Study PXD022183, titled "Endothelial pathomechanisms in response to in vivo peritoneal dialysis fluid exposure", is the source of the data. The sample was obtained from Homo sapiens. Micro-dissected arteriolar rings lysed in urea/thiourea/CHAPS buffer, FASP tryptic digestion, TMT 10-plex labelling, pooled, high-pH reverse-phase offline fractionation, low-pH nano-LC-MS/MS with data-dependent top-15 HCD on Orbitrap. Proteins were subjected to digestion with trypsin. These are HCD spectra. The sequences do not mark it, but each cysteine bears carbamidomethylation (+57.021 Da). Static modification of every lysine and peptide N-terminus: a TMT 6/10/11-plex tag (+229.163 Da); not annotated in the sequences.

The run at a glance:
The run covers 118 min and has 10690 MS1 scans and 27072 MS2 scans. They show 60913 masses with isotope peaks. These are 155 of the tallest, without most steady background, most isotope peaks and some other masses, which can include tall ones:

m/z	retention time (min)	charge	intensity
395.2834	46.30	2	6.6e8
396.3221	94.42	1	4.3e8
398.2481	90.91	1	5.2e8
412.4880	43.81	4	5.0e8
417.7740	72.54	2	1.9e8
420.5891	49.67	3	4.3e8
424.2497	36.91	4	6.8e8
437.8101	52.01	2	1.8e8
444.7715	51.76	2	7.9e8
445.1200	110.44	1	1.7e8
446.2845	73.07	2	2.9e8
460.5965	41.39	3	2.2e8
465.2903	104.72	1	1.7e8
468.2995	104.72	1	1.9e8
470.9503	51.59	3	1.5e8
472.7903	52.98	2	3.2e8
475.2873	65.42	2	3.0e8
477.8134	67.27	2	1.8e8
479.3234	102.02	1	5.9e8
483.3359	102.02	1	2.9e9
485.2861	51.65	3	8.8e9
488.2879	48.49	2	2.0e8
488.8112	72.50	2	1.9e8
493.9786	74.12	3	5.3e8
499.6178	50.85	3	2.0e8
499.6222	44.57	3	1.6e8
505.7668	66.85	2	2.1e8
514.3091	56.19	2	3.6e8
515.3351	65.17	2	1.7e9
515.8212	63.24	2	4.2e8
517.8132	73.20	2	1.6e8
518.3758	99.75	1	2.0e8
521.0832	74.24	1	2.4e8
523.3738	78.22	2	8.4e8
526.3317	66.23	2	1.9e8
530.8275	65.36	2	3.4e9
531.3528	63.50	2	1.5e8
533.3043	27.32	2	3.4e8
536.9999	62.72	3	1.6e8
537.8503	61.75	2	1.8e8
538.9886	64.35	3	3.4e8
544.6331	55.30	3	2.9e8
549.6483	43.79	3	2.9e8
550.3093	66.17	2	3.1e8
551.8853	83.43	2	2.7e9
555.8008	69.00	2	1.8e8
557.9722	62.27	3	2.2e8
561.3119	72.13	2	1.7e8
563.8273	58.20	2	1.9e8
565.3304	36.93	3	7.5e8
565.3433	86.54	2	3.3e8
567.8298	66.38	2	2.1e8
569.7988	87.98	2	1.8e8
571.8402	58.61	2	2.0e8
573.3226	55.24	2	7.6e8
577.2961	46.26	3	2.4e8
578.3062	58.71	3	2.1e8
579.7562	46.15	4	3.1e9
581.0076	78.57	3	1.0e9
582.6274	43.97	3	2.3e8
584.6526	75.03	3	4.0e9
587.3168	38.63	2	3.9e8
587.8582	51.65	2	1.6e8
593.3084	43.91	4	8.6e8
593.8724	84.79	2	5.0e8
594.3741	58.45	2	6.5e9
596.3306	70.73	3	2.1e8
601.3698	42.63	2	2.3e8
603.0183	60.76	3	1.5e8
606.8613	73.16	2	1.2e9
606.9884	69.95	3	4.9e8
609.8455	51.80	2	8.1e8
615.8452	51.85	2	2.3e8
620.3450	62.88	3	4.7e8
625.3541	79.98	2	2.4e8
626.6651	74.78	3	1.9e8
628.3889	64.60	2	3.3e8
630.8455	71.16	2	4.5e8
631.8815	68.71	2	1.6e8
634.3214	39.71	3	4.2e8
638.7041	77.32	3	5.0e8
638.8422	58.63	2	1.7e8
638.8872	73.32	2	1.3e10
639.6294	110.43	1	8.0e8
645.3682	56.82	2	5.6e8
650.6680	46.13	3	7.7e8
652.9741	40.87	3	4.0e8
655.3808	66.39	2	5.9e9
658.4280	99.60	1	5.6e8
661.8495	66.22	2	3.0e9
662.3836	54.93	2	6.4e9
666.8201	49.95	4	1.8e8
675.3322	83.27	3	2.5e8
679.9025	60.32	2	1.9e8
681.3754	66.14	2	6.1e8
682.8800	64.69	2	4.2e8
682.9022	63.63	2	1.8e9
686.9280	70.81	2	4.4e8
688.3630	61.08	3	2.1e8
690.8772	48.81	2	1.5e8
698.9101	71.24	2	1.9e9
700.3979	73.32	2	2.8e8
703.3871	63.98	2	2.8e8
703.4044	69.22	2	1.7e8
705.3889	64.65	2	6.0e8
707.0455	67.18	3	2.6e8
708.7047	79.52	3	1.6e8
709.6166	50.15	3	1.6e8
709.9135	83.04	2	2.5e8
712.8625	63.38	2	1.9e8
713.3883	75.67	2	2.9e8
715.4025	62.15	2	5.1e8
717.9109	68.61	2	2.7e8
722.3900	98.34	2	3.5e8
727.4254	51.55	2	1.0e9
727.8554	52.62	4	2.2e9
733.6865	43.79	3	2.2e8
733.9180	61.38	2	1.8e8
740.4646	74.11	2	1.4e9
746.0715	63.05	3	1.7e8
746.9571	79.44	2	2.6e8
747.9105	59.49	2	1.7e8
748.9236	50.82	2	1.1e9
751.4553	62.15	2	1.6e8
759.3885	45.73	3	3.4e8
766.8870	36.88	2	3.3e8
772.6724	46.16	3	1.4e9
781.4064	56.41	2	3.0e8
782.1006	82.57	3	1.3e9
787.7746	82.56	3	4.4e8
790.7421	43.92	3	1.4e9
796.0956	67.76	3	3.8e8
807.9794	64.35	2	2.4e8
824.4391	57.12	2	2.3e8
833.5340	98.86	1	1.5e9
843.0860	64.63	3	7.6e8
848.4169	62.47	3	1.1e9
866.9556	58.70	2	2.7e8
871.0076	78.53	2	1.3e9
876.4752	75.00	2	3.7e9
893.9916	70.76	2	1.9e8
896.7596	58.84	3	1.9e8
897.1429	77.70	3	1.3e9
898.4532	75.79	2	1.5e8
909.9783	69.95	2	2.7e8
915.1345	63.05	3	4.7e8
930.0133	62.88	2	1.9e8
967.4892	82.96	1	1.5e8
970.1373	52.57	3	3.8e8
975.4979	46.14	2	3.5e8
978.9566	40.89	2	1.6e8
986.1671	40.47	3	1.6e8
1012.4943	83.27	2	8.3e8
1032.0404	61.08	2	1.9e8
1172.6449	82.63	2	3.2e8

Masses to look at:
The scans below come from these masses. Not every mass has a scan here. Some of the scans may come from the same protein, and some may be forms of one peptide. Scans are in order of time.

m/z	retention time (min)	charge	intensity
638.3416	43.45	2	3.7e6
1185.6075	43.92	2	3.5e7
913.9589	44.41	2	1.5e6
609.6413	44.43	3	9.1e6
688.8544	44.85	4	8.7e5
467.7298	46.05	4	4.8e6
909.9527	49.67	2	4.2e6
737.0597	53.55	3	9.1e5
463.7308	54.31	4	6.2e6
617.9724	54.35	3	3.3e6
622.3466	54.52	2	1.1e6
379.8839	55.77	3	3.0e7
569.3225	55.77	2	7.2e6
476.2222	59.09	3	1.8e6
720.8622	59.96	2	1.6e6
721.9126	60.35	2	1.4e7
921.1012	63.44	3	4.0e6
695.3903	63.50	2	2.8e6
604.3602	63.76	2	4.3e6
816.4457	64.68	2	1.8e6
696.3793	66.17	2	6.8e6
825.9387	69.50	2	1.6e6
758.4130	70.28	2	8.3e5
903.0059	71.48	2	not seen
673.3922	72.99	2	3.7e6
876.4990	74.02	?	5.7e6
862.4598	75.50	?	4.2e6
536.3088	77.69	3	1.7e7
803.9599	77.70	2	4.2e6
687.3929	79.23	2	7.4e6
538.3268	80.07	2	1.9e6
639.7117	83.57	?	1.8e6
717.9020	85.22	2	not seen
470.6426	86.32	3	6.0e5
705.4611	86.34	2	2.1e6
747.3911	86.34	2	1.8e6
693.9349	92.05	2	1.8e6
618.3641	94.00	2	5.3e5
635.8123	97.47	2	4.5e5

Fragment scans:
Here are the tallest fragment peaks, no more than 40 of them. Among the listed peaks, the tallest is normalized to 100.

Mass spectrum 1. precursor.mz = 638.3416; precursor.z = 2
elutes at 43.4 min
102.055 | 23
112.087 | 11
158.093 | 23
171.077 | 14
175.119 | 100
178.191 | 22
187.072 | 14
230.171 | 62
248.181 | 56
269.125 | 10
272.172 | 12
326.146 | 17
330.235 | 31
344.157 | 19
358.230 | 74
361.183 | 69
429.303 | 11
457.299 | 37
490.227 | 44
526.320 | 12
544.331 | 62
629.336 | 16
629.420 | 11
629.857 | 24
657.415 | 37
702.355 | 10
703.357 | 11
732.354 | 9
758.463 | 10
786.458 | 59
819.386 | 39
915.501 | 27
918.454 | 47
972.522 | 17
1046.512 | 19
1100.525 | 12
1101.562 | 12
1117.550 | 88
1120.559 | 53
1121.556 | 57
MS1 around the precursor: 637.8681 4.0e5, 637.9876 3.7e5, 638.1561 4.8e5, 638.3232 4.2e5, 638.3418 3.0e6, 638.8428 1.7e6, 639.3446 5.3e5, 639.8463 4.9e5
Peak identities:
  175.119 y1 +R
  361.183 y3 +GE
  490.227 y4 +E
  732.354 y6 +IE
  819.386 y7 +S
  918.454 y8 +V
  358.230 b1 +Q
  457.299 b2 +V
  544.331 b3 +S
  657.415 b4 +I
  786.458 b5 +E
  915.501 b6 +E
  972.522 b7 +G
  1101.562 b8 +E
  158.093 y1-NH3
  344.157 y3-NH3
  526.320 b3-H2O
  330.235 a1
  429.303 a2
  629.420 a4
  758.463 a5
  629.336 prec-H2O²⁺
  187.072 int(EG)
  102.055 E immonium
  112.087 R-NH3 immonium
  230.171 tag ion
Likeliest peptide: QVSIEEGER
Conf.: 0.99
From: Ras-related protein Rab-6A (RAB6A, P20340) (or a close relative)

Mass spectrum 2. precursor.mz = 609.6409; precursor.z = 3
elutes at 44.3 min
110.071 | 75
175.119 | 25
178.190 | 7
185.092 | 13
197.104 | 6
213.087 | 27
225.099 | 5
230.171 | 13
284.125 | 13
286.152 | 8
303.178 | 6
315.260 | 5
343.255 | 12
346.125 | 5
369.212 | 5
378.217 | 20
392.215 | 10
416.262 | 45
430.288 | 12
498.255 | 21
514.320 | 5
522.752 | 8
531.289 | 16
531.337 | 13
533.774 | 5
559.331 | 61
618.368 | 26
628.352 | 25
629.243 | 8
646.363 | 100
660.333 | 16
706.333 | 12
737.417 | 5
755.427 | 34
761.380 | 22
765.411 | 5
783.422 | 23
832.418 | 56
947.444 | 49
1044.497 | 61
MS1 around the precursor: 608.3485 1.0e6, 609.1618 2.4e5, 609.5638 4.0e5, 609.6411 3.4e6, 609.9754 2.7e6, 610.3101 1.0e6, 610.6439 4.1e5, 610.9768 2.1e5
Peak identities:
  175.119 y1 +R
  303.178 y2 +Q
  416.262 y3 +L
  531.289 y4 +D
  660.333 y5 +E
  761.380 y6 +T
  832.418 y7 +A
  947.444 y8 +D
  1044.497 y9 +P
  522.752 y9²⁺
  343.255 b1 +L
  430.288 b2 +S
  559.331 b3 +E
  646.363 b4 +S
  783.422 b5 +H
  392.215 b5²⁺
  498.255 b7²⁺ +PD
  533.774 b8²⁺ +A
  706.333 b11²⁺ +TED
  286.152 y2-NH3
  628.352 b4-H2O
  765.411 b5-H2O
  315.260 a1
  531.337 a3
  618.368 a4
  755.427 a5
  185.092 int(PD-CO)
  197.104 int(SH-CO)
  213.087 int(PD)
  225.099 int(SH)
  284.125 int(PDA)
  346.125 int(TED)
  629.243 int(PDATED)
  110.071 H immonium
  230.171 tag ion
Likeliest peptide: LSESHPDATEDLQR
Conf.: 0.99
From: Spectrin alpha chain, erythrocytic 1 (SPTA1, P02549)

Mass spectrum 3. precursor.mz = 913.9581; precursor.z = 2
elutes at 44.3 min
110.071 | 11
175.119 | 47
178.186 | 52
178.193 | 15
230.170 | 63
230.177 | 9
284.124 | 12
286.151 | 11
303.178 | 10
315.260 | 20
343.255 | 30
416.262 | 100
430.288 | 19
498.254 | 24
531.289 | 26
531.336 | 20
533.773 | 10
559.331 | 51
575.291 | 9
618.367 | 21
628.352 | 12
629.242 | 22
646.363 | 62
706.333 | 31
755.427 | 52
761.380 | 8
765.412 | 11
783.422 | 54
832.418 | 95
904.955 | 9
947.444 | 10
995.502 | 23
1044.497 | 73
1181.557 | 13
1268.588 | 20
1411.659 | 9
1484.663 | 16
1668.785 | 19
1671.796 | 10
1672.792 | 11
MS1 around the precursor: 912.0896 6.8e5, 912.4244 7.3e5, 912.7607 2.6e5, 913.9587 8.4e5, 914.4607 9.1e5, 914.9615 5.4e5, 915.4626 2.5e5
Same neutral mass as scan 2, at another charge and at about the same time. Recurring here: scan 2's y1, y2, y3, y4, y6, y7, y8 and y9.
Peak identities:
  175.119 y1 +R
  303.178 y2 +Q
  416.262 y3 +L
  531.289 y4 +D
  761.380 y6 +TE
  832.418 y7 +A
  947.444 y8 +D
  1044.497 y9 +P
  1181.557 y10 +H
  1268.588 y11 +S
  1484.663 y13 +SE
  343.255 b1 +L
  430.288 b2 +S
  559.331 b3 +E
  646.363 b4 +S
  783.422 b5 +H
  995.502 b7 +PD
  498.254 b7²⁺
  533.773 b8²⁺ +A
  1411.659 b11 +TED
  706.333 b11²⁺
  286.151 y2-NH3
  628.352 b4-H2O
  765.412 b5-H2O
  575.291 b9-H2O²⁺
  315.260 a1
  531.336 a3
  618.367 a4
  755.427 a5
  904.955 prec-H2O²⁺
  284.124 int(PDA)
  629.242 int(PDATED)
  110.071 H immonium
  230.170 tag ion
Likeliest peptide: LSESHPDATEDLQR
Conf.: 0.99
From: Spectrin alpha chain, erythrocytic 1 (SPTA1, P02549)

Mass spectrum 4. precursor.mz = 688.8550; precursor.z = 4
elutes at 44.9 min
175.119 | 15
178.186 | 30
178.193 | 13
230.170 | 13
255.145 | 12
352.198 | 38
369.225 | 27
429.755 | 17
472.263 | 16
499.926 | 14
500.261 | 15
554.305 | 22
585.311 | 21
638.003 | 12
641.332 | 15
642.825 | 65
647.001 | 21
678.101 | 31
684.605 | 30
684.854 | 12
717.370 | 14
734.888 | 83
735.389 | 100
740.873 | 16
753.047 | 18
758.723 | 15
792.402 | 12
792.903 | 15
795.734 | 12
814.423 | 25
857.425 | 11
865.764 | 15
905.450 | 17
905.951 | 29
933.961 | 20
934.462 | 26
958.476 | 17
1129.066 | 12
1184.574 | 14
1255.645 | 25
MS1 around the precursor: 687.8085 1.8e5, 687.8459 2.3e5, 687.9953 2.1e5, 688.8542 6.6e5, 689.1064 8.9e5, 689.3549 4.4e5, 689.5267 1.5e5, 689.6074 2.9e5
Peak identities:
  175.119 y1 +R
  369.225 y3 +PP
  554.305 y5 +GQ
  717.370 y6 +Y
  814.423 y7 +P
  958.476 y9 +GS
  1255.645 y12 +PSL
  734.888 y14²⁺ +GR
  792.402 y15²⁺ +D
  905.450 y17²⁺ +PE
  933.961 y18²⁺ +G
  472.263 b8²⁺
  585.311 b10²⁺ +PE
  642.825 b11²⁺ +D
  499.926 b13³⁺ +GR
  647.001 b18³⁺
  255.145 y2-NH3
  352.198 y3-NH3
  740.873 b13-NH3²⁺
  684.605 prec-NH3⁴⁺
  230.170 tag ion
  500.261 b13³⁺ iso1
  684.854 prec-NH3⁴⁺ iso1
  735.389 y14²⁺ iso1
  792.903 y15²⁺ iso1
  905.951 y17²⁺ iso1
  934.462 y18²⁺ iso1
Likeliest peptide: RPSGTGTGPEDGRPSLGSPYGQPPR
Conf.: 0.90
From: PDZ and LIM domain protein 4 (PDLIM4, P50479)

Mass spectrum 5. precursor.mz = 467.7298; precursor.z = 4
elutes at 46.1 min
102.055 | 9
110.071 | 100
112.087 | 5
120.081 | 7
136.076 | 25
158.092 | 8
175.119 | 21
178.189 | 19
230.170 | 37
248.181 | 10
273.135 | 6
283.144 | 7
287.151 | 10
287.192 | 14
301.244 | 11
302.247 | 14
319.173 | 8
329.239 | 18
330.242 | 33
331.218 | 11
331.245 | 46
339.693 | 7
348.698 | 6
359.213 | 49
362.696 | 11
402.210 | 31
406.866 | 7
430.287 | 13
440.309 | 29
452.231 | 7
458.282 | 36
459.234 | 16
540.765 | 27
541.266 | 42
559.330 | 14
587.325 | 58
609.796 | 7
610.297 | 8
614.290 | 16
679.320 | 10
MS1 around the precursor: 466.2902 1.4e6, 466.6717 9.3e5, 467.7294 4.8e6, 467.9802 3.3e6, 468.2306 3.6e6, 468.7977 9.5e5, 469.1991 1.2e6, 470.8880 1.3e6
Peak identities:
  175.119 y1 +R
  319.173 y3 +GS
  359.213 b1 +E
  458.282 b2 +V
  587.325 b3 +E
  362.696 b4²⁺ +H
  158.092 y1-NH3
  402.210 y4-CH4SO
  614.290 y6-CH4SO
  331.218 a1
  430.287 a2
  559.330 a3
  102.055 E immonium
  110.071 H immonium
  112.087 R-NH3 immonium
  120.081 F immonium
  136.076 Y immonium
  230.170 tag ion
Likeliest peptide: EVEHYFRPDM[+15.9949]GSR
Conf.: 0.98
From: Collagen alpha-6(VI) chain (COL6A6, A6NMZ7)

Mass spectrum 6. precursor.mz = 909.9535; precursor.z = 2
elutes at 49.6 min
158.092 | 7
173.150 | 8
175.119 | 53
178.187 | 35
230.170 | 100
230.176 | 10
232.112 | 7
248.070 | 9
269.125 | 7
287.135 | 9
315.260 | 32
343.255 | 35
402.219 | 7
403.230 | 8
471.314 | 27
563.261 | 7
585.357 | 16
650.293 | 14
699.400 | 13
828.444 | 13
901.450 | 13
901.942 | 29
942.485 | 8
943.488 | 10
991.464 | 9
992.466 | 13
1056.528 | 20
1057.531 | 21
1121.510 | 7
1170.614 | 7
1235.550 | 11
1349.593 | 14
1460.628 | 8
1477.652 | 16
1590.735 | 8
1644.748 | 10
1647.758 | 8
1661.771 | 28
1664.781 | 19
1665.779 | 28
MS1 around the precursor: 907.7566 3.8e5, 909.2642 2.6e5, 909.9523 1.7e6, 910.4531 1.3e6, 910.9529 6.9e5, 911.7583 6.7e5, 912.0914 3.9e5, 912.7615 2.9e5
Peak identities:
  175.119 y1 +R
  403.230 y3 +VE
  563.261 y4 +C
  650.293 y5 +S
  991.464 y8 +NNI
  343.255 b1 +L
  471.314 b2 +Q
  585.357 b3 +N
  699.400 b4 +N
  828.444 b5 +E
  942.485 b6 +N
  1056.528 b7 +N
  158.092 y1-NH3
  287.135 y2-NH3
  315.260 a1
  248.070 int(SC)
  230.170 tag ion
  943.488 b6 iso1
  1057.531 b7 iso1
Likeliest peptide: LQNNENNISCVER
Conf.: 0.99
From: Complement factor H-related protein 1 (CFHR1, Q03591) (or a close relative)

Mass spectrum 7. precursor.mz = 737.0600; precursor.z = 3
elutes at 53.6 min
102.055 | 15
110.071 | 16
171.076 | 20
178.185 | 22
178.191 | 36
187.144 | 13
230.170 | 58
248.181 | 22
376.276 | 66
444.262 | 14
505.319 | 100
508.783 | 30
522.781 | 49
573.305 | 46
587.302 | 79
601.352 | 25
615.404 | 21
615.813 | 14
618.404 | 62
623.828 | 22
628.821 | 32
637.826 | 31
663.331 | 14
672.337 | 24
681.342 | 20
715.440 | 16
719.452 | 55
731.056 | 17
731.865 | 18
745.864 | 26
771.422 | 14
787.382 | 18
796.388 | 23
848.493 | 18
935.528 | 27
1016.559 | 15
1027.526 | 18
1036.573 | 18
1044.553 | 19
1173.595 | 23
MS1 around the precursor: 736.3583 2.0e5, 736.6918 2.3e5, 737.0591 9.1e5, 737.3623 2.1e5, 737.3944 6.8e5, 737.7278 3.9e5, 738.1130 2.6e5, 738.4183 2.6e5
Peak identities:
  376.276 y1 +K
  505.319 y2 +E
  618.404 y3 +L
  719.452 y4 +T
  848.493 y5 +E
  935.528 y6 +S
  1036.573 y7 +T
  1044.553 b7
  522.781 b7²⁺
  1173.595 b8 +E
  587.302 b8²⁺
  637.826 b9²⁺ +T
  681.342 b10²⁺ +S
  745.864 b11²⁺ +E
  796.388 b12²⁺ +T
  1027.526 b7-NH3
  628.821 b9-H2O²⁺
  672.337 b10-H2O²⁺
  787.382 b12-H2O²⁺
  1016.559 a7
  731.056 prec-H2O³⁺
  102.055 E immonium
  230.170 tag ion
Likeliest peptide: RLEEGTEETSETLEK
Conf.: 0.99
From: Golgin subfamily A member 3 (GOLGA3, Q08378)

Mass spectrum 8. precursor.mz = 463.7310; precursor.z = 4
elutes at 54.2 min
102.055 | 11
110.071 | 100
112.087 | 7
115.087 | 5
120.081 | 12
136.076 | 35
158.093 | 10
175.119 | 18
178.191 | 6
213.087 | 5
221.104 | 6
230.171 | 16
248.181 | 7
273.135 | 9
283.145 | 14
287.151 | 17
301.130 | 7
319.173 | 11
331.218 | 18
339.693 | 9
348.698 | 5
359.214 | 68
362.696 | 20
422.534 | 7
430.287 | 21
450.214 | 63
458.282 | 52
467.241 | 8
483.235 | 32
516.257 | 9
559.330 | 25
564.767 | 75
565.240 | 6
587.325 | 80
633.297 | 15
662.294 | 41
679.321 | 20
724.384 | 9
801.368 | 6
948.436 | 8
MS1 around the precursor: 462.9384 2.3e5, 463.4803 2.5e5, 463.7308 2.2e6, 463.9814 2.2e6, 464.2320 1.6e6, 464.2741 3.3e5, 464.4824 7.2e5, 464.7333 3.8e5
Relative to scan 5, this peptide measures about 16.00 Da lighter. Shared peaks include scan 5's b1, b2, b3, b4²⁺, y1 and y3.
Peak identities:
  175.119 y1 +R
  319.173 y3 +GS
  450.214 y4 +M
  565.240 y5 +D
  662.294 y6 +P
  483.235 y8²⁺ +FR
  564.767 y9²⁺ +Y
  633.297 y10²⁺ +H
  422.534 y10³⁺
  359.214 b1 +E
  458.282 b2 +V
  587.325 b3 +E
  724.384 b4 +H
  362.696 b4²⁺
  158.093 y1-NH3
  801.368 y7-NH3
  948.436 y8-NH3
  331.218 a1
  430.287 a2
  559.330 a3
  213.087 int(PD)
  273.135 int(HY-CO)
  301.130 int(HY)
  467.241 int(YFR)
  516.257 int(FRPD)
  102.055 E immonium
  110.071 H immonium
  112.087 R-NH3 immonium
  120.081 F immonium
  136.076 Y immonium
  230.171 tag ion
Likeliest peptide: EVEHYFRPDMGSR
Conf.: 0.99
From: Collagen alpha-6(VI) chain (COL6A6, A6NMZ7)

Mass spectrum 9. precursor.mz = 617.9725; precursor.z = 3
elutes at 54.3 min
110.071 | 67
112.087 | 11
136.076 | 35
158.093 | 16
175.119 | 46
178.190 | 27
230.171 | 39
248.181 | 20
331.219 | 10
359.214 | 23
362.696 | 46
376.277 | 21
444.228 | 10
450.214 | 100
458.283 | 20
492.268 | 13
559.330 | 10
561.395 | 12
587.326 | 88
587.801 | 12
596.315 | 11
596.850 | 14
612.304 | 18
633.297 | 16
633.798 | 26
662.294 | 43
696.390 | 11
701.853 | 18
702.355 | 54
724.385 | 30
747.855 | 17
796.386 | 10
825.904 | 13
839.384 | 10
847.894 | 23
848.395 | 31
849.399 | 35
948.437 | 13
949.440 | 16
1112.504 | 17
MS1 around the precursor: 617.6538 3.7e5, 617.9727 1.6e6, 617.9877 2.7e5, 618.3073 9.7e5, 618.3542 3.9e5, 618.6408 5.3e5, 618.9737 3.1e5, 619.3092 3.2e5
The same neutral mass as scan 8, at another charge and at about the same time. Shared peaks include that scan's b2, b3, b4, b4²⁺, y1, y4, y6 and y10²⁺.
Peak identities:
  175.119 y1 +R
  450.214 y4 +MGS
  662.294 y6 +PD
  633.297 y10²⁺
  359.214 b1 +E
  458.283 b2 +V
  587.326 b3 +E
  724.385 b4 +H
  362.696 b4²⁺
  444.228 b5²⁺ +Y
  701.853 b9²⁺
  158.093 y1-NH3
  948.437 y8-NH3
  331.219 a1
  559.330 a3
  696.390 a4
  110.071 H immonium
  112.087 R-NH3 immonium
  136.076 Y immonium
  230.171 tag ion
  949.440 y8-NH3 iso1
Likeliest peptide: EVEHYFRPDMGSR
Conf.: 0.99
From: Collagen alpha-6(VI) chain (COL6A6, A6NMZ7)

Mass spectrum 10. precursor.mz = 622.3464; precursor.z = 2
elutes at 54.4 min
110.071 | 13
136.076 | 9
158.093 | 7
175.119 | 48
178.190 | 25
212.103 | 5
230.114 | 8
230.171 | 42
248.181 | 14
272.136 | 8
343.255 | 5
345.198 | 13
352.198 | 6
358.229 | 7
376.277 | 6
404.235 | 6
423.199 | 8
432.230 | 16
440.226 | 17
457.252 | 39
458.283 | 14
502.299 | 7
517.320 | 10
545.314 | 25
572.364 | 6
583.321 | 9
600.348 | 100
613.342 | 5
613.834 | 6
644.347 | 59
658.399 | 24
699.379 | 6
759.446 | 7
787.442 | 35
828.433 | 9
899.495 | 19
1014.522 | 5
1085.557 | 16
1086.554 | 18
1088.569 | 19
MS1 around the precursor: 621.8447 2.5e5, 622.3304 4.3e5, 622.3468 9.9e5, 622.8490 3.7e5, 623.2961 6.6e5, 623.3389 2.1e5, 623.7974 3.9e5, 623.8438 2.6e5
Peak identities:
  175.119 y1 +R
  457.252 y4 +PAN
  699.379 y6 +LE
  899.495 y8 +SI
  345.198 b1 +D
  432.230 b2 +S
  545.314 b3 +I
  658.399 b4 +L
  787.442 b5 +E
  158.093 y1-NH3
  272.136 y2-NH3
  440.226 y4-NH3
  404.235 a2
  517.320 a3
  759.446 a5
  613.342 prec-H2O²⁺
  613.834 prec-NH3²⁺
  230.171 tag ion
Likeliest peptide: DSILEPANR
Conf.: 0.99
From: Collagen alpha-6(VI) chain (COL6A6, A6NMZ7)

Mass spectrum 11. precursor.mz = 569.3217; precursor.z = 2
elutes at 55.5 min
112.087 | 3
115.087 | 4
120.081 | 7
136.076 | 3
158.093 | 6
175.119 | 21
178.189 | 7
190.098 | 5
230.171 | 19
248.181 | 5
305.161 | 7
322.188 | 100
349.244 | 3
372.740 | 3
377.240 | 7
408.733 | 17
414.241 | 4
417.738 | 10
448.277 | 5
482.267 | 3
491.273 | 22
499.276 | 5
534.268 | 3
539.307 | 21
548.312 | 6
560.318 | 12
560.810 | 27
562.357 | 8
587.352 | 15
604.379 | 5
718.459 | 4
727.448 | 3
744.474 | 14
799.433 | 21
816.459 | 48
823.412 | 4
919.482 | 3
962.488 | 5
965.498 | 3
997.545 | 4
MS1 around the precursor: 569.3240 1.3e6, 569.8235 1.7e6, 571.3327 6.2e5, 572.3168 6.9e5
Peak identities:
  175.119 y1 +R
  322.188 y2 +F
  534.268 y4 +PD
  377.240 b1 +F
  448.277 b2 +A
  604.379 b3 +R
  816.459 b5 +PD
  408.733 b5²⁺
  482.267 b6²⁺ +F
  158.093 y1-NH3
  305.161 y2-NH3
  587.352 b3-NH3
  799.433 b5-NH3
  349.244 a1
  560.318 prec-H2O²⁺
  560.810 prec-NH3²⁺
  112.087 R-NH3 immonium
  120.081 F immonium
  230.171 tag ion
Likeliest peptide: FARPDFR
Conf.: 0.90
From: PRA1 family protein 3 (ARL6IP5, O75915)

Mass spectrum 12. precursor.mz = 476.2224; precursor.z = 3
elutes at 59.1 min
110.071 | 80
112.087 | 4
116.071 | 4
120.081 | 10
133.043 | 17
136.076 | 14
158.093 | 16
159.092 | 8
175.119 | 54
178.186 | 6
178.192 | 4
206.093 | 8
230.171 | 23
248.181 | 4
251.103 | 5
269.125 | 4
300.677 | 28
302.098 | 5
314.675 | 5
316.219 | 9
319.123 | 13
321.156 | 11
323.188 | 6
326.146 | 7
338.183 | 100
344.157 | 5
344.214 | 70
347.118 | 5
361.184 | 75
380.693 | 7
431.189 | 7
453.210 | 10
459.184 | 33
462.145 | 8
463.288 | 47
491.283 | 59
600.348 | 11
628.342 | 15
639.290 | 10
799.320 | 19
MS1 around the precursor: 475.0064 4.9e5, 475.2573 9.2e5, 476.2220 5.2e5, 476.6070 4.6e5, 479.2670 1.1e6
Peak identities:
  175.119 y1 +R
  338.183 y2 +Y
  453.210 y3 +D
  639.290 y4 +W
  799.320 y5 +C
  344.214 b1 +N
  491.283 b2 +F
  628.342 b3 +H
  314.675 b3²⁺
  158.093 y1-NH3
  321.156 y2-NH3
  316.219 a1
  463.288 a2
  600.348 a3
  319.123 int(CW-CO)
  347.118 int(CW)
  462.145 int(CWD)
  110.071 H immonium
  112.087 R-NH3 immonium
  120.081 F immonium
  133.043 C(cam) immonium
  136.076 Y immonium
  159.092 W immonium
  230.171 tag ion
Likeliest peptide: NFHCWDYR
Conf.: 0.99
From: Geranylgeranyl transferase type-2 subunit alpha (RABGGTA, Q92696)

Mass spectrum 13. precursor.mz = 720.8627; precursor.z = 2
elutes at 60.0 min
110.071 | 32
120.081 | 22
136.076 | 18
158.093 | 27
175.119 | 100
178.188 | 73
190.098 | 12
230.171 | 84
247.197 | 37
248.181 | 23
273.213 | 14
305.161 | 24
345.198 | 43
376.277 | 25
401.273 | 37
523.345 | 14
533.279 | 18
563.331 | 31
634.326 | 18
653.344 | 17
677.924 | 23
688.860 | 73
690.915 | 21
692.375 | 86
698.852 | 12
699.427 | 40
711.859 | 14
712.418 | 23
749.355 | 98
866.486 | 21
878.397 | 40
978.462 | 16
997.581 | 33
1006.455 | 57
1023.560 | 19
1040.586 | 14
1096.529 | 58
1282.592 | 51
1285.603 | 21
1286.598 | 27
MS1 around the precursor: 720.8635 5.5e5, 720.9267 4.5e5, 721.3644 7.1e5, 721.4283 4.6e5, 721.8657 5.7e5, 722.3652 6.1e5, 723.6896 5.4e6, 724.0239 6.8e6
Peak identities:
  175.119 y1 +R
  563.331 y4 +QLF
  692.375 y5 +E
  1096.529 y9
  345.198 b1 +D
  533.279 b3 +ST
  634.326 b4 +T
  749.355 b5 +D
  878.397 b6 +E
  1006.455 b7 +Q
  158.093 y1-NH3
  305.161 y2-NH3
  978.462 a7
  711.859 prec-H2O²⁺
  120.081 F immonium
  230.171 tag ion
Likeliest peptide: DSTTDEQLFR
Conf.: 0.99
From: Geranylgeranyl transferase type-2 subunit alpha (RABGGTA, Q92696)

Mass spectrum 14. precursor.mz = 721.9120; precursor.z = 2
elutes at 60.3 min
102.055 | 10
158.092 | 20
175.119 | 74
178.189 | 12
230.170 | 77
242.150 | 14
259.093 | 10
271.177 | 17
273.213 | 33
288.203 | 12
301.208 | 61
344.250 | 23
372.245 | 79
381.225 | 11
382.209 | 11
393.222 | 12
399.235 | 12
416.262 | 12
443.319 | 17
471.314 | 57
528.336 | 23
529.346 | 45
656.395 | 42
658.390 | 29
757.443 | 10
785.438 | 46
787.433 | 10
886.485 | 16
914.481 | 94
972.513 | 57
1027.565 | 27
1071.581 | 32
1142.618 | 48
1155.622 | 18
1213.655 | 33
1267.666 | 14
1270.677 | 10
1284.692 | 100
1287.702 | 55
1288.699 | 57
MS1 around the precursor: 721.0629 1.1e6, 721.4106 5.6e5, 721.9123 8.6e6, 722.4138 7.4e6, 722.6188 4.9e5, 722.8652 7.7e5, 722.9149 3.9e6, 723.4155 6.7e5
Peak identities:
  175.119 y1 +R
  288.203 y2 +L
  416.262 y3 +Q
  529.346 y4 +I
  658.390 y5 +E
  787.433 y6 +E
  972.513 y8 +GQ
  1071.581 y9 +V
  1142.618 y10 +A
  301.208 b1 +A
  372.245 b2 +A
  471.314 b3 +V
  528.336 b4 +G
  656.395 b5 +Q
  785.438 b6 +E
  914.481 b7 +E
  1027.565 b8 +I
  1155.622 b9 +Q
  158.092 y1-NH3
  271.177 y2-NH3
  399.235 y3-NH3
  273.213 a1
  344.250 a2
  443.319 a3
  757.443 a6
  886.485 a7
  242.150 int(IQ)
  259.093 int(EE)
  102.055 E immonium
  230.170 tag ion
Likeliest peptide: AAVGQEEIQLR
Conf.: 0.99
From: Spectrin alpha chain, erythrocytic 1 (SPTA1, P02549)

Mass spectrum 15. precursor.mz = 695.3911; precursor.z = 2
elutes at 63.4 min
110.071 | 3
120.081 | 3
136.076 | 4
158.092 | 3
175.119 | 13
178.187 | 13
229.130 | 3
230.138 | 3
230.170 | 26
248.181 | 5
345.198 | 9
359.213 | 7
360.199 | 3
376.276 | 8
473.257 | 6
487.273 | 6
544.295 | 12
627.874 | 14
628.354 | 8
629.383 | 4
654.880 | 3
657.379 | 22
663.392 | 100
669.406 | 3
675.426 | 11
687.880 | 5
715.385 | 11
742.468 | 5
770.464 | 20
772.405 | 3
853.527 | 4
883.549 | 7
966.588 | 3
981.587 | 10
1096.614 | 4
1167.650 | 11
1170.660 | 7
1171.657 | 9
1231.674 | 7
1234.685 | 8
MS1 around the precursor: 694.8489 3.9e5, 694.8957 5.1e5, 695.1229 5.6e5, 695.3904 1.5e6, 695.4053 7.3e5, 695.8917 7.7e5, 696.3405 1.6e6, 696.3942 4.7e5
Peak identities:
  175.119 y1 +R
  360.199 y3 +NA
  345.198 b1 +D
  473.257 b2 +Q
  544.295 b3 +A
  657.379 b4 +L
  770.464 b5 +I
  883.549 b6 +L
  158.092 y1-NH3
  229.130 y2-NH3
  669.406 y6-CH4SO
  853.527 y8-CH4SO
  981.587 y9-CH4SO
  966.588 b7-CH4SO
  629.383 a4
  742.468 a5
  663.392 prec-CH4SO²⁺
  230.170 tag ion
Likeliest peptide: DQALILM[+15.9949]NAR
Conf.: 0.99
From: Utrophin (UTRN, P46939)

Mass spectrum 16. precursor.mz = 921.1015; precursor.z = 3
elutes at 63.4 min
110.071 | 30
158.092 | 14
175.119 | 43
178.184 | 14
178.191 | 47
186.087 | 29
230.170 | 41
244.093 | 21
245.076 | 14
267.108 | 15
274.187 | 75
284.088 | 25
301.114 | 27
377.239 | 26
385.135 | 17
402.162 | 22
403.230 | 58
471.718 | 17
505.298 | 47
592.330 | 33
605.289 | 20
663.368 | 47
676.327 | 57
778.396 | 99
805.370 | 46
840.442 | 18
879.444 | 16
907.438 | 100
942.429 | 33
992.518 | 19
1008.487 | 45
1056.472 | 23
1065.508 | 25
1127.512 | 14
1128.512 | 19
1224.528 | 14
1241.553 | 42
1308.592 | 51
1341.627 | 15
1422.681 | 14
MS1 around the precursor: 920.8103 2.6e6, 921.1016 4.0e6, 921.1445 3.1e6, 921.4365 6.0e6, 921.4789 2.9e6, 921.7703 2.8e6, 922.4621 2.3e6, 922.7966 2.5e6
Peak identities:
  175.119 y1 +R
  274.187 y2 +V
  403.230 y3 +E
  605.289 y5 +SD
  676.327 y6 +A
  805.370 y7 +E
  942.429 y8 +H
  471.718 y8²⁺
  1056.472 y9 +N
  1127.512 y10 +A
  1241.553 y11 +N
  377.239 b1 +F
  505.298 b2 +Q
  592.330 b3 +S
  663.368 b4 +A
  778.396 b5 +D
  907.438 b6 +E
  1008.487 b7 +T
  1065.508 b8 +G
  1308.592 b10 +QD
  158.092 y1-NH3
  1224.528 y11-NH3
  879.444 a6
  186.087 int(GQ)
  244.093 int(QD)
  245.076 int(DE)
  267.108 int(HE)
  301.114 int(GQD)
  402.162 int(QSAD)
  110.071 H immonium
  230.170 tag ion
  1128.512 y10 iso1
Likeliest peptide: FQSADETGQDLVNANHEASDEVR
Conf.: 0.99
From: Spectrin alpha chain, erythrocytic 1 (SPTA1, P02549)

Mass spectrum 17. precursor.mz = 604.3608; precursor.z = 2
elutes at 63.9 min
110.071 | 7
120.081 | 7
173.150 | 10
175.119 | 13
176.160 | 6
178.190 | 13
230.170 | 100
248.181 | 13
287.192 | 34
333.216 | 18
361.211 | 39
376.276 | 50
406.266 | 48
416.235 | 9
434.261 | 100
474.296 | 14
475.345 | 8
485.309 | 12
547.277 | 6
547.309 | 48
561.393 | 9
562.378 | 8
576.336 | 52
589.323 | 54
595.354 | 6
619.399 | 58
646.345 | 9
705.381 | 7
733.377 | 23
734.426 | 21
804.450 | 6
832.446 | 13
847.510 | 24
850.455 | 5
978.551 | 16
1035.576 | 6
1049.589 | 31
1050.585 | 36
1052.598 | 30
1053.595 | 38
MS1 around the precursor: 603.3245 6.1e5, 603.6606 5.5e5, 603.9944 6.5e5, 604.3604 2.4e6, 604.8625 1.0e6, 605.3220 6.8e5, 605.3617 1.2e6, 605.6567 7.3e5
Peak identities:
  376.276 y1 +K
  475.345 y2 +V
  562.378 y3 +S
  619.399 y4 +G
  734.426 y5 +D
  847.510 y6 +L
  361.211 b1 +M
  474.296 b2 +L
  589.323 b3 +D
  646.345 b4 +G
  733.377 b5 +S
  832.446 b6 +V
  333.216 a1
  705.381 a5
  804.450 a6
  595.354 prec-H2O²⁺
  230.170 tag ion
Likeliest peptide: MLDGSVK
Conf.: 0.99
From: Talin-2 (TLN2, Q9Y4G6)

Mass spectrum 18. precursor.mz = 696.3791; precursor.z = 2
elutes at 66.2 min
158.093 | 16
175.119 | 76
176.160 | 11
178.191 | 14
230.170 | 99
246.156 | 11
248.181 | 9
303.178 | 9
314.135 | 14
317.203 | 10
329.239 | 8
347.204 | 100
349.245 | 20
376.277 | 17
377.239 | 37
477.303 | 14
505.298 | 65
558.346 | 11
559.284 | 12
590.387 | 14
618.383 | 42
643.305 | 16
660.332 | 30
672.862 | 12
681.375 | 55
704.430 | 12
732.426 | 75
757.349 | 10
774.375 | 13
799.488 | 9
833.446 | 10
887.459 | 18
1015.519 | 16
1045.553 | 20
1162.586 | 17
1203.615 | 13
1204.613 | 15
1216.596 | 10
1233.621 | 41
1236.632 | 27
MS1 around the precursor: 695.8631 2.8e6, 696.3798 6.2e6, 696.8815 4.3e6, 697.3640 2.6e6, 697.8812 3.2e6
Peak identities:
  175.119 y1 +R
  246.156 y2 +A
  347.204 y3 +T
  660.332 y6 +PTD
  774.375 y7 +N
  887.459 y8 +L
  1015.519 y9 +Q
  377.239 b1 +F
  505.298 b2 +Q
  618.383 b3 +L
  732.426 b4 +N
  1045.553 b7 +PTD
  158.093 y1-NH3
  643.305 y6-NH3
  757.349 y7-NH3
  349.245 a1
  477.303 a2
  590.387 a3
  704.430 a4
  314.135 int(PTD)
  230.170 tag ion
Likeliest peptide: FQLNPTDTAR
Conf.: 0.99
From: Cytosolic iron-sulfur assembly component 3 (CIAO3, Q9H6Q4)

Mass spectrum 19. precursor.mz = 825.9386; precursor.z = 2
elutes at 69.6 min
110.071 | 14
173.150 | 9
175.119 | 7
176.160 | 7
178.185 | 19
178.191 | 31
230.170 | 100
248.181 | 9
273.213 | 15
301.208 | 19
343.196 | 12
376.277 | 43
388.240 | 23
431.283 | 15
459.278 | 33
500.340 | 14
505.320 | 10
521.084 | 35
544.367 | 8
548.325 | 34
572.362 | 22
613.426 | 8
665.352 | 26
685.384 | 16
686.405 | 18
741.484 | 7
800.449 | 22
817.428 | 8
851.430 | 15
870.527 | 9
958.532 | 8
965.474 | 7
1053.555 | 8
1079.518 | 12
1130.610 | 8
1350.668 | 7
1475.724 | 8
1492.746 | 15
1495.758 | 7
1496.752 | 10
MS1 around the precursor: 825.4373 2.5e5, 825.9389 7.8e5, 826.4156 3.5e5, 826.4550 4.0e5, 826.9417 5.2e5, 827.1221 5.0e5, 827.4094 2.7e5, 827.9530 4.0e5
Peak identities:
  376.277 y1 +K
  505.320 y2 +E
  665.352 y3 +C
  851.430 y4 +W
  965.474 y5 +N
  1079.518 y6 +N
  1350.668 y9 +SAL
  301.208 b1 +A
  388.240 b2 +S
  459.278 b3 +A
  572.362 b4 +L
  686.405 b5 +N
  800.449 b6 +N
  273.213 a1
  431.283 a3
  544.367 a4
  817.428 prec-NH3²⁺
  230.170 tag ion
Likeliest peptide: ASALNNWCEK
Conf.: 0.99
From: Spectrin alpha chain, erythrocytic 1 (SPTA1, P02549)

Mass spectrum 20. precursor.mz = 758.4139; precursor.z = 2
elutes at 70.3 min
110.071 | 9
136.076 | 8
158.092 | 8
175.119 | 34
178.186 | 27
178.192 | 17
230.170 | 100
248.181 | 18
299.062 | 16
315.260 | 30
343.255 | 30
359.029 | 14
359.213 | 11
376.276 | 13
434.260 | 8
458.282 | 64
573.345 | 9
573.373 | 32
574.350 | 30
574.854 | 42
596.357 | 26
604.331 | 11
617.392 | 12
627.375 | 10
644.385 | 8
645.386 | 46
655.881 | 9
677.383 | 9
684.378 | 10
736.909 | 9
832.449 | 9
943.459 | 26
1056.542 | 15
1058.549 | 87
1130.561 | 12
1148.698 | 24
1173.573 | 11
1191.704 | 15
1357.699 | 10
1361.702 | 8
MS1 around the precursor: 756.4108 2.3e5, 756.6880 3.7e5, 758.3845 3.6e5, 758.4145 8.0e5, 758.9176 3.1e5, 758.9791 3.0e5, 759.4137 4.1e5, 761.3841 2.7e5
Peak identities:
  175.119 y1 +R
  573.373 y5
  832.449 y8 +SGD
  1058.549 y10 +PE
  1173.573 y11 +D
  343.255 b1 +I
  458.282 b2 +D
  684.378 b4 +PE
  943.459 b7 +SGD
  1056.542 b8 +L
  158.092 y1-NH3
  315.260 a1
  230.170 tag ion
Likeliest peptide: IDPESGDLIATR
Conf.: 0.99
From: Protocadherin Fat 4 (FAT4, Q6V0I7)

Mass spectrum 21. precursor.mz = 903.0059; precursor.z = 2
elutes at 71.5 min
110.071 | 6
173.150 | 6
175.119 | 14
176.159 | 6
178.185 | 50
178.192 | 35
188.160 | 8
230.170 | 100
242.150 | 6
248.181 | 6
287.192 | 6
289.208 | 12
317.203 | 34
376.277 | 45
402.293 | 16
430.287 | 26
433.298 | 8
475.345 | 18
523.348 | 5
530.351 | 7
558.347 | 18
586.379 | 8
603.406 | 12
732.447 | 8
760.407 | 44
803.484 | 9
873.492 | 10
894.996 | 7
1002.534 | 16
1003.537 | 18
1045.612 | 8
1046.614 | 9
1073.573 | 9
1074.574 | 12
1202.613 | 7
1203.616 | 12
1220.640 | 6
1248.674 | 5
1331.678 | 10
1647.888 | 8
Peak identities:
  376.277 y1 +K
  475.345 y2 +V
  603.406 y3 +Q
  732.447 y4 +E
  803.484 y5 +A
  1045.612 y7 +LE
  317.203 b1 +S
  430.287 b2 +L
  558.347 b3 +Q
  760.407 b5 +SD
  873.492 b6 +L
  1002.534 b7 +E
  1073.573 b8 +A
  1202.613 b9 +E
  586.379 y3-NH3
  289.208 a1
  402.293 a2
  530.351 a3
  242.150 int(LQ)
  230.170 tag ion
  1003.537 b7 iso1
  1046.614 y7 iso1
Likeliest peptide: SLQSDLEAEQVK
Conf.: 0.99
From: Utrophin (UTRN, P46939)

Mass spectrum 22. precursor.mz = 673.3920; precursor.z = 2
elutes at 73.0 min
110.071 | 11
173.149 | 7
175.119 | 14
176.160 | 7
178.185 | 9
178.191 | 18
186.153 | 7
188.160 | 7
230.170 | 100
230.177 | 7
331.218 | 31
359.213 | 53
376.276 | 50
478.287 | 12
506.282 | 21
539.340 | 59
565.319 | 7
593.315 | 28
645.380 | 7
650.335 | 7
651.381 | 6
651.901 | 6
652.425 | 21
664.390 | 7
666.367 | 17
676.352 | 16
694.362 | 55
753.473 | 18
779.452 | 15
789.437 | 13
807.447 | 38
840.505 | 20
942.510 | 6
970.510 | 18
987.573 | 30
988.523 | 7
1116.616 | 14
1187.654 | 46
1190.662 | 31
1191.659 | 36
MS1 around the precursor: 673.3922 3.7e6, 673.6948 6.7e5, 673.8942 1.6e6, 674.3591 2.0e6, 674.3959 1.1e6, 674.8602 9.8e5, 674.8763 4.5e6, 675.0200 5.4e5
Peak identities:
  376.276 y1 +K
  539.340 y2 +Y
  652.425 y3 +I
  753.473 y4 +T
  840.505 y5 +S
  987.573 y6 +F
  359.213 b1 +E
  506.282 b2 +F
  593.315 b3 +S
  694.362 b4 +T
  807.447 b5 +I
  970.510 b6 +Y
  676.352 b4-H2O
  789.437 b5-H2O
  331.218 a1
  478.287 a2
  565.319 a3
  666.367 a4
  779.452 a5
  942.510 a6
  664.390 prec-H2O²⁺
  230.170 tag ion
Likeliest peptide: EFSTIYK
Conf.: 0.99
From: Spectrin alpha chain, erythrocytic 1 (SPTA1, P02549)

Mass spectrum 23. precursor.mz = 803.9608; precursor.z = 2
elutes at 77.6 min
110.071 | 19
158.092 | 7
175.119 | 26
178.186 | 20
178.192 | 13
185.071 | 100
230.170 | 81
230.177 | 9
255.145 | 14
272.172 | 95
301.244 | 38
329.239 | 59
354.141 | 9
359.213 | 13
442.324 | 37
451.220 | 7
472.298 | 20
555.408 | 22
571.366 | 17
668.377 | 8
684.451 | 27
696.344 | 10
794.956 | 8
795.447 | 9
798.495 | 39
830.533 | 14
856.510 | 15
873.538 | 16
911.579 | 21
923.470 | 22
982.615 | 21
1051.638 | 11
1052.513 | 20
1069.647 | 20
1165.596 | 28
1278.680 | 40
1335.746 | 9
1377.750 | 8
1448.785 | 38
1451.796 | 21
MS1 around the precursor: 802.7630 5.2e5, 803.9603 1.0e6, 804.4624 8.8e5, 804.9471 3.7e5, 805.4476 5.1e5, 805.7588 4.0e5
Peak identities:
  175.119 y1 +R
  272.172 y2 +P
  696.344 y6
  923.470 y8 +NI
  1052.513 y9 +E
  1165.596 y10 +L
  1278.680 y11 +I
  329.239 b1 +V
  442.324 b2 +I
  555.408 b3 +L
  684.451 b4 +E
  798.495 b5 +N
  911.579 b6 +I
  982.615 b7 +A
  1069.647 b8 +S
  1335.746 b10 +HE
  668.377 b10²⁺
  158.092 y1-NH3
  255.145 y2-NH3
  1051.638 b8-H2O
  301.244 a1
  794.956 prec-H2O²⁺
  795.447 prec-NH3²⁺
  354.141 int(SHE)
  110.071 H immonium
  230.170 tag ion
Likeliest peptide: VILENIASHEPR
Conf.: 0.99
From: Spectrin alpha chain, erythrocytic 1 (SPTA1, P02549)

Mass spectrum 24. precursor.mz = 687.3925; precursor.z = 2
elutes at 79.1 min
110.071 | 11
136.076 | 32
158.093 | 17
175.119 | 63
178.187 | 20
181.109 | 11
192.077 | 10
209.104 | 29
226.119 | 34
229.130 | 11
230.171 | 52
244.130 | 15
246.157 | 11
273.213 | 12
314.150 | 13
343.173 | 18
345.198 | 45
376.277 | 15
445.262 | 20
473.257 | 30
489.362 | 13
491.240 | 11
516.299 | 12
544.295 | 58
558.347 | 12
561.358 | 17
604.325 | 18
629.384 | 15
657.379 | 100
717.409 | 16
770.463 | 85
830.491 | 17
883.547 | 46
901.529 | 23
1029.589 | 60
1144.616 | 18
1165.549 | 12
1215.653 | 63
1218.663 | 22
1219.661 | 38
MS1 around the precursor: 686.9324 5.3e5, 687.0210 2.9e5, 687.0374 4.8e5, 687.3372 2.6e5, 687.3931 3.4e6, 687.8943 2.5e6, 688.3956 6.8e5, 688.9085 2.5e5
Compared with scan 15, the neutral mass is about 16.00 Da lighter. Recurring here: scan 15's b1, b2, b3, b4, b5, b6 and y1.
Peak identities:
  175.119 y1 +R
  246.157 y2 +A
  491.240 y4 +MN
  604.325 y5 +L
  717.409 y6 +I
  830.491 y7 +L
  901.529 y8 +A
  1029.589 y9 +Q
  345.198 b1 +D
  473.257 b2 +Q
  544.295 b3 +A
  657.379 b4 +L
  770.463 b5 +I
  883.547 b6 +L
  158.093 y1-NH3
  229.130 y2-NH3
  343.173 y3-NH3
  445.262 a2
  516.299 a3
  629.384 a4
  230.171 tag ion
Likeliest peptide: DQALILMNAR
Conf.: 0.99
From: Utrophin (UTRN, P46939)

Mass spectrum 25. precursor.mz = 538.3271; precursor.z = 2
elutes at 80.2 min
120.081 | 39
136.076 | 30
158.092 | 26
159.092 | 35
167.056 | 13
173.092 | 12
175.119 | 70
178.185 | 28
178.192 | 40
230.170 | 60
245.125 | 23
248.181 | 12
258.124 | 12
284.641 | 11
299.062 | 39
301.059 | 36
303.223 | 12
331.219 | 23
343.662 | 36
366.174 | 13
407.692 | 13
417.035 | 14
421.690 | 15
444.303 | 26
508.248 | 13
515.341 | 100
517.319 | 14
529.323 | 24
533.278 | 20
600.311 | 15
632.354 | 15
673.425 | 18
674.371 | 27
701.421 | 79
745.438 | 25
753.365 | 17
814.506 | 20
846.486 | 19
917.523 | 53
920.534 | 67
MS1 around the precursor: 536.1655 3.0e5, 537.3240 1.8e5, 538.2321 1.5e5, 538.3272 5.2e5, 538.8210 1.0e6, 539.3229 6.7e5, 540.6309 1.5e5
Peak identities:
  175.119 y1 +R
  632.354 y5
  745.438 y6 +L
  331.219 b1 +T
  444.303 b2 +L
  515.341 b3 +A
  701.421 b4 +W
  814.506 b5 +I
  158.092 y1-NH3
  245.125 y2-NH3
  303.223 a1
  673.425 a4
  529.323 prec-H2O²⁺
  258.124 int(AW)
  159.092 W immonium
  230.170 tag ion
Likeliest peptide: TLAWISR
Conf.: 0.99
From: Galectin-12 (LGALS12, Q96DT0)

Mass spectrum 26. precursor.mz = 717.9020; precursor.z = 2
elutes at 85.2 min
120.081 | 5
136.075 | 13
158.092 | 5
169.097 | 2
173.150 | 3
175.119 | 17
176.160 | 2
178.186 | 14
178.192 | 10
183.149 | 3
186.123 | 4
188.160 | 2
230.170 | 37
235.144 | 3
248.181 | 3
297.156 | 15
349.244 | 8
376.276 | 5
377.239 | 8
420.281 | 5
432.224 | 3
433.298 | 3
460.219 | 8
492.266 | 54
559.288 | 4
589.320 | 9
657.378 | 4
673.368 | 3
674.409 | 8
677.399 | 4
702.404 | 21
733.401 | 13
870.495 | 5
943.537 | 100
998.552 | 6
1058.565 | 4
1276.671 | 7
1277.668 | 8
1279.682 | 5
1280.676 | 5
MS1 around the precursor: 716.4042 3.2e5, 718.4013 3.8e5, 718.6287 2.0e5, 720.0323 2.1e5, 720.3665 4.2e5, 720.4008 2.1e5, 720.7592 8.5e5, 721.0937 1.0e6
Peak identities:
  175.119 y1 +R
  733.401 y6
  943.537 y8 +PI
  1058.565 y9 +D
  377.239 b1 +F
  492.266 b2 +D
  589.320 b3 +P
  702.404 b4 +I
  870.495 b6 +PA
  998.552 b7 +Q
  158.092 y1-NH3
  349.244 a1
  674.409 a4
  169.097 int(PA)
  297.156 int(PAQ)
  460.219 int(PAQY)
  559.288 int(PAQYV)
  120.081 F immonium
  136.075 Y immonium
  230.170 tag ion
Likeliest peptide: FDPIPAQYVR
Conf.: 0.99
From: Neuropilin-2 (NRP2, O60462)

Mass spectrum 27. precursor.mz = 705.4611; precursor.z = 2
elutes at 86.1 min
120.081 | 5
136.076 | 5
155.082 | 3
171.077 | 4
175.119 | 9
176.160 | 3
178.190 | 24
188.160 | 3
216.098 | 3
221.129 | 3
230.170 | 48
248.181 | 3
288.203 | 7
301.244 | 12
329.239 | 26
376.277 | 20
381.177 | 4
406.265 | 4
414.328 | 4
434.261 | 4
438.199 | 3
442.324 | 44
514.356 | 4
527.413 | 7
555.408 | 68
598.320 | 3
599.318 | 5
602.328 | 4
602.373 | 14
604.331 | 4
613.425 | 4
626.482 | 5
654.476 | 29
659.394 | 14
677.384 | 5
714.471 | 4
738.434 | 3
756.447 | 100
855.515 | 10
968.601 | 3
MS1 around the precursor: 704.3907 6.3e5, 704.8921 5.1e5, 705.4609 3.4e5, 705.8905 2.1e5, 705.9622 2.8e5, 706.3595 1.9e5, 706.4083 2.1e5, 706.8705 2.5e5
Peak identities:
  376.277 y1 +K
  602.373 y3 +PE
  659.394 y4 +G
  756.447 y5 +P
  855.515 y6 +V
  968.601 y7 +L
  329.239 b1 +V
  442.324 b2 +L
  555.408 b3 +L
  654.476 b4 +V
  738.434 y5-H2O
  301.244 a1
  414.328 a2
  527.413 a3
  626.482 a4
  155.082 int(PG)
  381.177 int(PGPE)
  230.170 tag ion
Likeliest peptide: VLLVPGPEK
Conf.: 0.99
From: Synaptic vesicle membrane protein VAT-1 homolog (VAT1, Q99536)

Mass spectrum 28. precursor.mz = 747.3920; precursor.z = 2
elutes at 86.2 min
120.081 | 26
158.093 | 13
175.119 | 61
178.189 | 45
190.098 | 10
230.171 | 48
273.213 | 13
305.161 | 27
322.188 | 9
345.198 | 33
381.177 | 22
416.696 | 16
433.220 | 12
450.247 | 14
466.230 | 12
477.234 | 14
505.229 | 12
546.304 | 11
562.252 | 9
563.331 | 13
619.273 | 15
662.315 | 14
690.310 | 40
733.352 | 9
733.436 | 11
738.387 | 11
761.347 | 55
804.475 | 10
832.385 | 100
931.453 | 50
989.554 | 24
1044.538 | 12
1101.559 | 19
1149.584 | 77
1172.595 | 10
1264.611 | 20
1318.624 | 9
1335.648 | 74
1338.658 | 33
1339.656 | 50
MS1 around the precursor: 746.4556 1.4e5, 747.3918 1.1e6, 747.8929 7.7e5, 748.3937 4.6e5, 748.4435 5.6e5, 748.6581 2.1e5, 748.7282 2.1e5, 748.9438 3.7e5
Peak identities:
  175.119 y1 +R
  322.188 y2 +F
  450.247 y4 +GA
  563.331 y5 +L
  733.436 y7 +AV
  804.475 y8 +A
  989.554 y11 +GGA
  1149.584 y12 +C
  345.198 b1 +D
  505.229 b2 +C
  562.252 b3 +G
  619.273 b4 +G
  690.310 b5 +A
  761.347 b6 +A
  832.385 b7 +A
  931.453 b8 +V
  1044.538 b9 +L
  1101.559 b10 +G
  1172.595 b11 +A
  158.093 y1-NH3
  305.161 y2-NH3
  433.220 y4-NH3
  546.304 y5-NH3
  477.234 a2
  662.315 a5
  733.352 a6
  738.387 prec-H2O²⁺
  120.081 F immonium
  230.171 tag ion
Likeliest peptide: DCGGAAAVLGAFR
Conf.: 0.99
From: Probable aminopeptidase NPEPL1 (NPEPL1, Q8NDH3)

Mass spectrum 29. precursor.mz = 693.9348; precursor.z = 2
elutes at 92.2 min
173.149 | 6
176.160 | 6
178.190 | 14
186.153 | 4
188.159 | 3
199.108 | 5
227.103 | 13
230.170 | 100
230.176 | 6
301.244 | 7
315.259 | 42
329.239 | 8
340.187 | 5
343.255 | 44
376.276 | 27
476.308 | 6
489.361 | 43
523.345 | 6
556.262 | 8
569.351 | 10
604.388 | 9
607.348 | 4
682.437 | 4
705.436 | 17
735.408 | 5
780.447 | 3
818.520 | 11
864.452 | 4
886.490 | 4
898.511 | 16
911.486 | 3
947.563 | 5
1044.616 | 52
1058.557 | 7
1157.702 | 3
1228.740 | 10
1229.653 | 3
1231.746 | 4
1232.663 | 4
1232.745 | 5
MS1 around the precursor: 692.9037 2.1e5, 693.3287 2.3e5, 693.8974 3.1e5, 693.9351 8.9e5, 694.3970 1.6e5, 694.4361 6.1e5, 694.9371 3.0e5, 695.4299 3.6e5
Peak identities:
  376.276 y1 +K
  489.361 y2 +L
  604.388 y3 +D
  705.436 y4 +T
  818.520 y5 +I
  947.563 y6 +E
  1044.616 y7 +P
  343.255 b1 +L
  569.351 b3 +PE
  682.437 b4 +I
  898.511 b6 +TD
  315.259 a1
  199.108 int(PE-CO)
  227.103 int(PE)
  340.187 int(PEI)
  556.262 int(PEITD)
  230.170 tag ion
Likeliest peptide: LPEITDLK
Conf.: 0.99
From: Spectrin alpha chain, erythrocytic 1 (SPTA1, P02549)
Probably mixed in: VFMQEFK (2+), giving b2 476.308, y2 523.345, b3 607.348, b4 735.408, y4 780.447, b5 864.452, y5 911.486, y6 1058.557

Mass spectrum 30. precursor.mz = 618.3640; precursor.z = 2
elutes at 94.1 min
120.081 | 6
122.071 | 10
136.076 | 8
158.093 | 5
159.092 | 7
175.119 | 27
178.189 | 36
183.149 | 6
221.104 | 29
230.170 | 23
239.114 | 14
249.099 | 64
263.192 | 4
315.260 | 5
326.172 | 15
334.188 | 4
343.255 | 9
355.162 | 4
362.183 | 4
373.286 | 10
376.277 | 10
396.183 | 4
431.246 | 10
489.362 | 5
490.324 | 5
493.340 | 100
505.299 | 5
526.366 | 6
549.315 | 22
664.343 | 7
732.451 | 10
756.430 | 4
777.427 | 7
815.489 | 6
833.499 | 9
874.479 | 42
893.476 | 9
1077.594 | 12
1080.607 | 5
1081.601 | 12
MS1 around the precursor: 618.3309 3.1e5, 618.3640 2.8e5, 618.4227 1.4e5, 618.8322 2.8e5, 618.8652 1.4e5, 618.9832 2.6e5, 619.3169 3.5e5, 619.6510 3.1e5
Peak identities:
  175.119 y1 +R
  893.476 y7
  343.255 b1 +L
  490.324 b2 +F
  732.451 b4 +EL
  833.499 b5 +T
  158.093 y1-NH3
  815.489 b5-H2O
  315.260 a1
  120.081 F immonium
  230.170 tag ion
Likeliest peptide: LFELTVER
Conf.: 0.98
From: VIP36-like protein (LMAN2L, Q9H0V9)

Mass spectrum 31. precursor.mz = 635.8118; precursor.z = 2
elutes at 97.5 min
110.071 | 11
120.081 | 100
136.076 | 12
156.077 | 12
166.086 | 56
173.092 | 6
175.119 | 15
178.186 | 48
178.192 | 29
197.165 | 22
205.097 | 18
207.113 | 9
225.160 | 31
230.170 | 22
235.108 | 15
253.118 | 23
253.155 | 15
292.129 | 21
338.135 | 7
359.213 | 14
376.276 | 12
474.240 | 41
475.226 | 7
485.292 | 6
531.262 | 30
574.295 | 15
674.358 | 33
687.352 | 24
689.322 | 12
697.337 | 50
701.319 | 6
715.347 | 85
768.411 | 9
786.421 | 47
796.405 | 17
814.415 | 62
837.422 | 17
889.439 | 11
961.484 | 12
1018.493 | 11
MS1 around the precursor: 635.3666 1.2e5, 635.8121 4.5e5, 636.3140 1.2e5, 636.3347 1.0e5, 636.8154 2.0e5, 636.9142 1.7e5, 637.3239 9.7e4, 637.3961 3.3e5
Peak identities:
  166.086 y1 +F
  253.118 y2 +S
  359.213 b1 +E
  474.240 b2 +D
  531.262 b3 +G
  715.347 b5 +PS
  814.415 b6 +V
  961.484 b7 +F
  235.108 y2-H2O
  292.129 y3-H2O
  697.337 b5-H2O
  796.405 b6-H2O
  687.352 a5
  786.421 a6
  205.097 int(FG)
  120.081 F immonium
  230.170 tag ion
Likeliest peptide: EDGPSVFGSF
Conf.: 0.99
From: Leucine-rich PPR motif-containing protein, mitochondrial (LRPPRC, P42704)

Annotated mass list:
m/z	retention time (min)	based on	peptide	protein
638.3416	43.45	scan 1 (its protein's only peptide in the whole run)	QVSIEEGER	RAB6A (or a close relative) (rests on one peptide)
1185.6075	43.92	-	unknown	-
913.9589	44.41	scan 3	LSESHPDATEDLQR	SPTA1
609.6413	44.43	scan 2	LSESHPDATEDLQR	SPTA1
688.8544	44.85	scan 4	RPSGTGTGPEDGRPSLGSPYGQPPR	PDLIM4
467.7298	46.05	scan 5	EVEHYFRPDM[+15.9949]GSR	COL6A6
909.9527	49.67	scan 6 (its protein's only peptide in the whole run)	LQNNENNISCVER	CFHR1 (or a close relative) (rests on one peptide)
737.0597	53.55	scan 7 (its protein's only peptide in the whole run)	RLEEGTEETSETLEK	GOLGA3 (rests on one peptide)
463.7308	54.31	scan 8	EVEHYFRPDMGSR	COL6A6
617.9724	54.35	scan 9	EVEHYFRPDMGSR	COL6A6
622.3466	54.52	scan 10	DSILEPANR	COL6A6
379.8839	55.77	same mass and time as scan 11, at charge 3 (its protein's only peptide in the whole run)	FARPDFR	ARL6IP5 (rests on one peptide)
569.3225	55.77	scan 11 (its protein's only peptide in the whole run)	FARPDFR	ARL6IP5 (rests on one peptide)
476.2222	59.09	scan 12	NFHCWDYR	RABGGTA
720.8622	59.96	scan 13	DSTTDEQLFR	RABGGTA
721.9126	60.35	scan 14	AAVGQEEIQLR	SPTA1
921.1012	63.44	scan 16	FQSADETGQDLVNANHEASDEVR	SPTA1
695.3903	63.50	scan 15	DQALILM[+15.9949]NAR	UTRN
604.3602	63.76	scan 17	MLDGSVK	TLN2
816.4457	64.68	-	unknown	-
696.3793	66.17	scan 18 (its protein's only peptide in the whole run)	FQLNPTDTAR	CIAO3 (rests on one peptide)
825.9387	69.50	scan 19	ASALNNWCEK	SPTA1
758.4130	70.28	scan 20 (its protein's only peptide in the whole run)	IDPESGDLIATR	FAT4 (rests on one peptide)
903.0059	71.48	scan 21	SLQSDLEAEQVK	UTRN
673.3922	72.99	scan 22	EFSTIYK	SPTA1
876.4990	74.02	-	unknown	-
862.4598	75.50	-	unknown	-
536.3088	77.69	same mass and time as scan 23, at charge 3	VILENIASHEPR	SPTA1
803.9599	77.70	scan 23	VILENIASHEPR	SPTA1
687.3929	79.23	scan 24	DQALILMNAR	UTRN
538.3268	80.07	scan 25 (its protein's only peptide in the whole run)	TLAWISR	LGALS12 (rests on one peptide)
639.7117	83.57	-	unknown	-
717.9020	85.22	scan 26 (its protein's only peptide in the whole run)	FDPIPAQYVR	NRP2 (rests on one peptide)
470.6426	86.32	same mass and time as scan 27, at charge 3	VLLVPGPEK	VAT1
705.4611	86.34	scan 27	VLLVPGPEK	VAT1
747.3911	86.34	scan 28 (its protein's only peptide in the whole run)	DCGGAAAVLGAFR	NPEPL1 (rests on one peptide)
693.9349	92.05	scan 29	LPEITDLK	SPTA1
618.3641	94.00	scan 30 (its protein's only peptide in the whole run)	LFELTVER	LMAN2L (rests on one peptide)
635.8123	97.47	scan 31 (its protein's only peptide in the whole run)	EDGPSVFGSF	LRPPRC (rests on one peptide)

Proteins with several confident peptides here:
- Scans 2, 3, 14, 16, 19, 22, 23 and 29: 7 peptides of Spectrin alpha chain, erythrocytic 1 (SPTA1, P02549). These scans cover residues 426-448, 837-848, 1249-1262, 1783-1793, 1985-1992, 2052-2061 and 2275-2281 of its 2419 residues.
- Scans 5, 8, 9 and 10: 2 peptides of Collagen alpha-6(VI) chain (COL6A6, A6NMZ7). These scans cover residues 551-559 and 1085-1097 of its 2263 residues.
- Scans 12 and 13: 2 peptides of Geranylgeranyl transferase type-2 subunit alpha (RABGGTA, Q92696). These scans cover residues 142-149 and 344-353 of its 567 residues.
- Scans 15, 21 and 24: 2 peptides of Utrophin (UTRN, P46939). These scans cover residues 465-476 and 1709-1718 of its 3433 residues.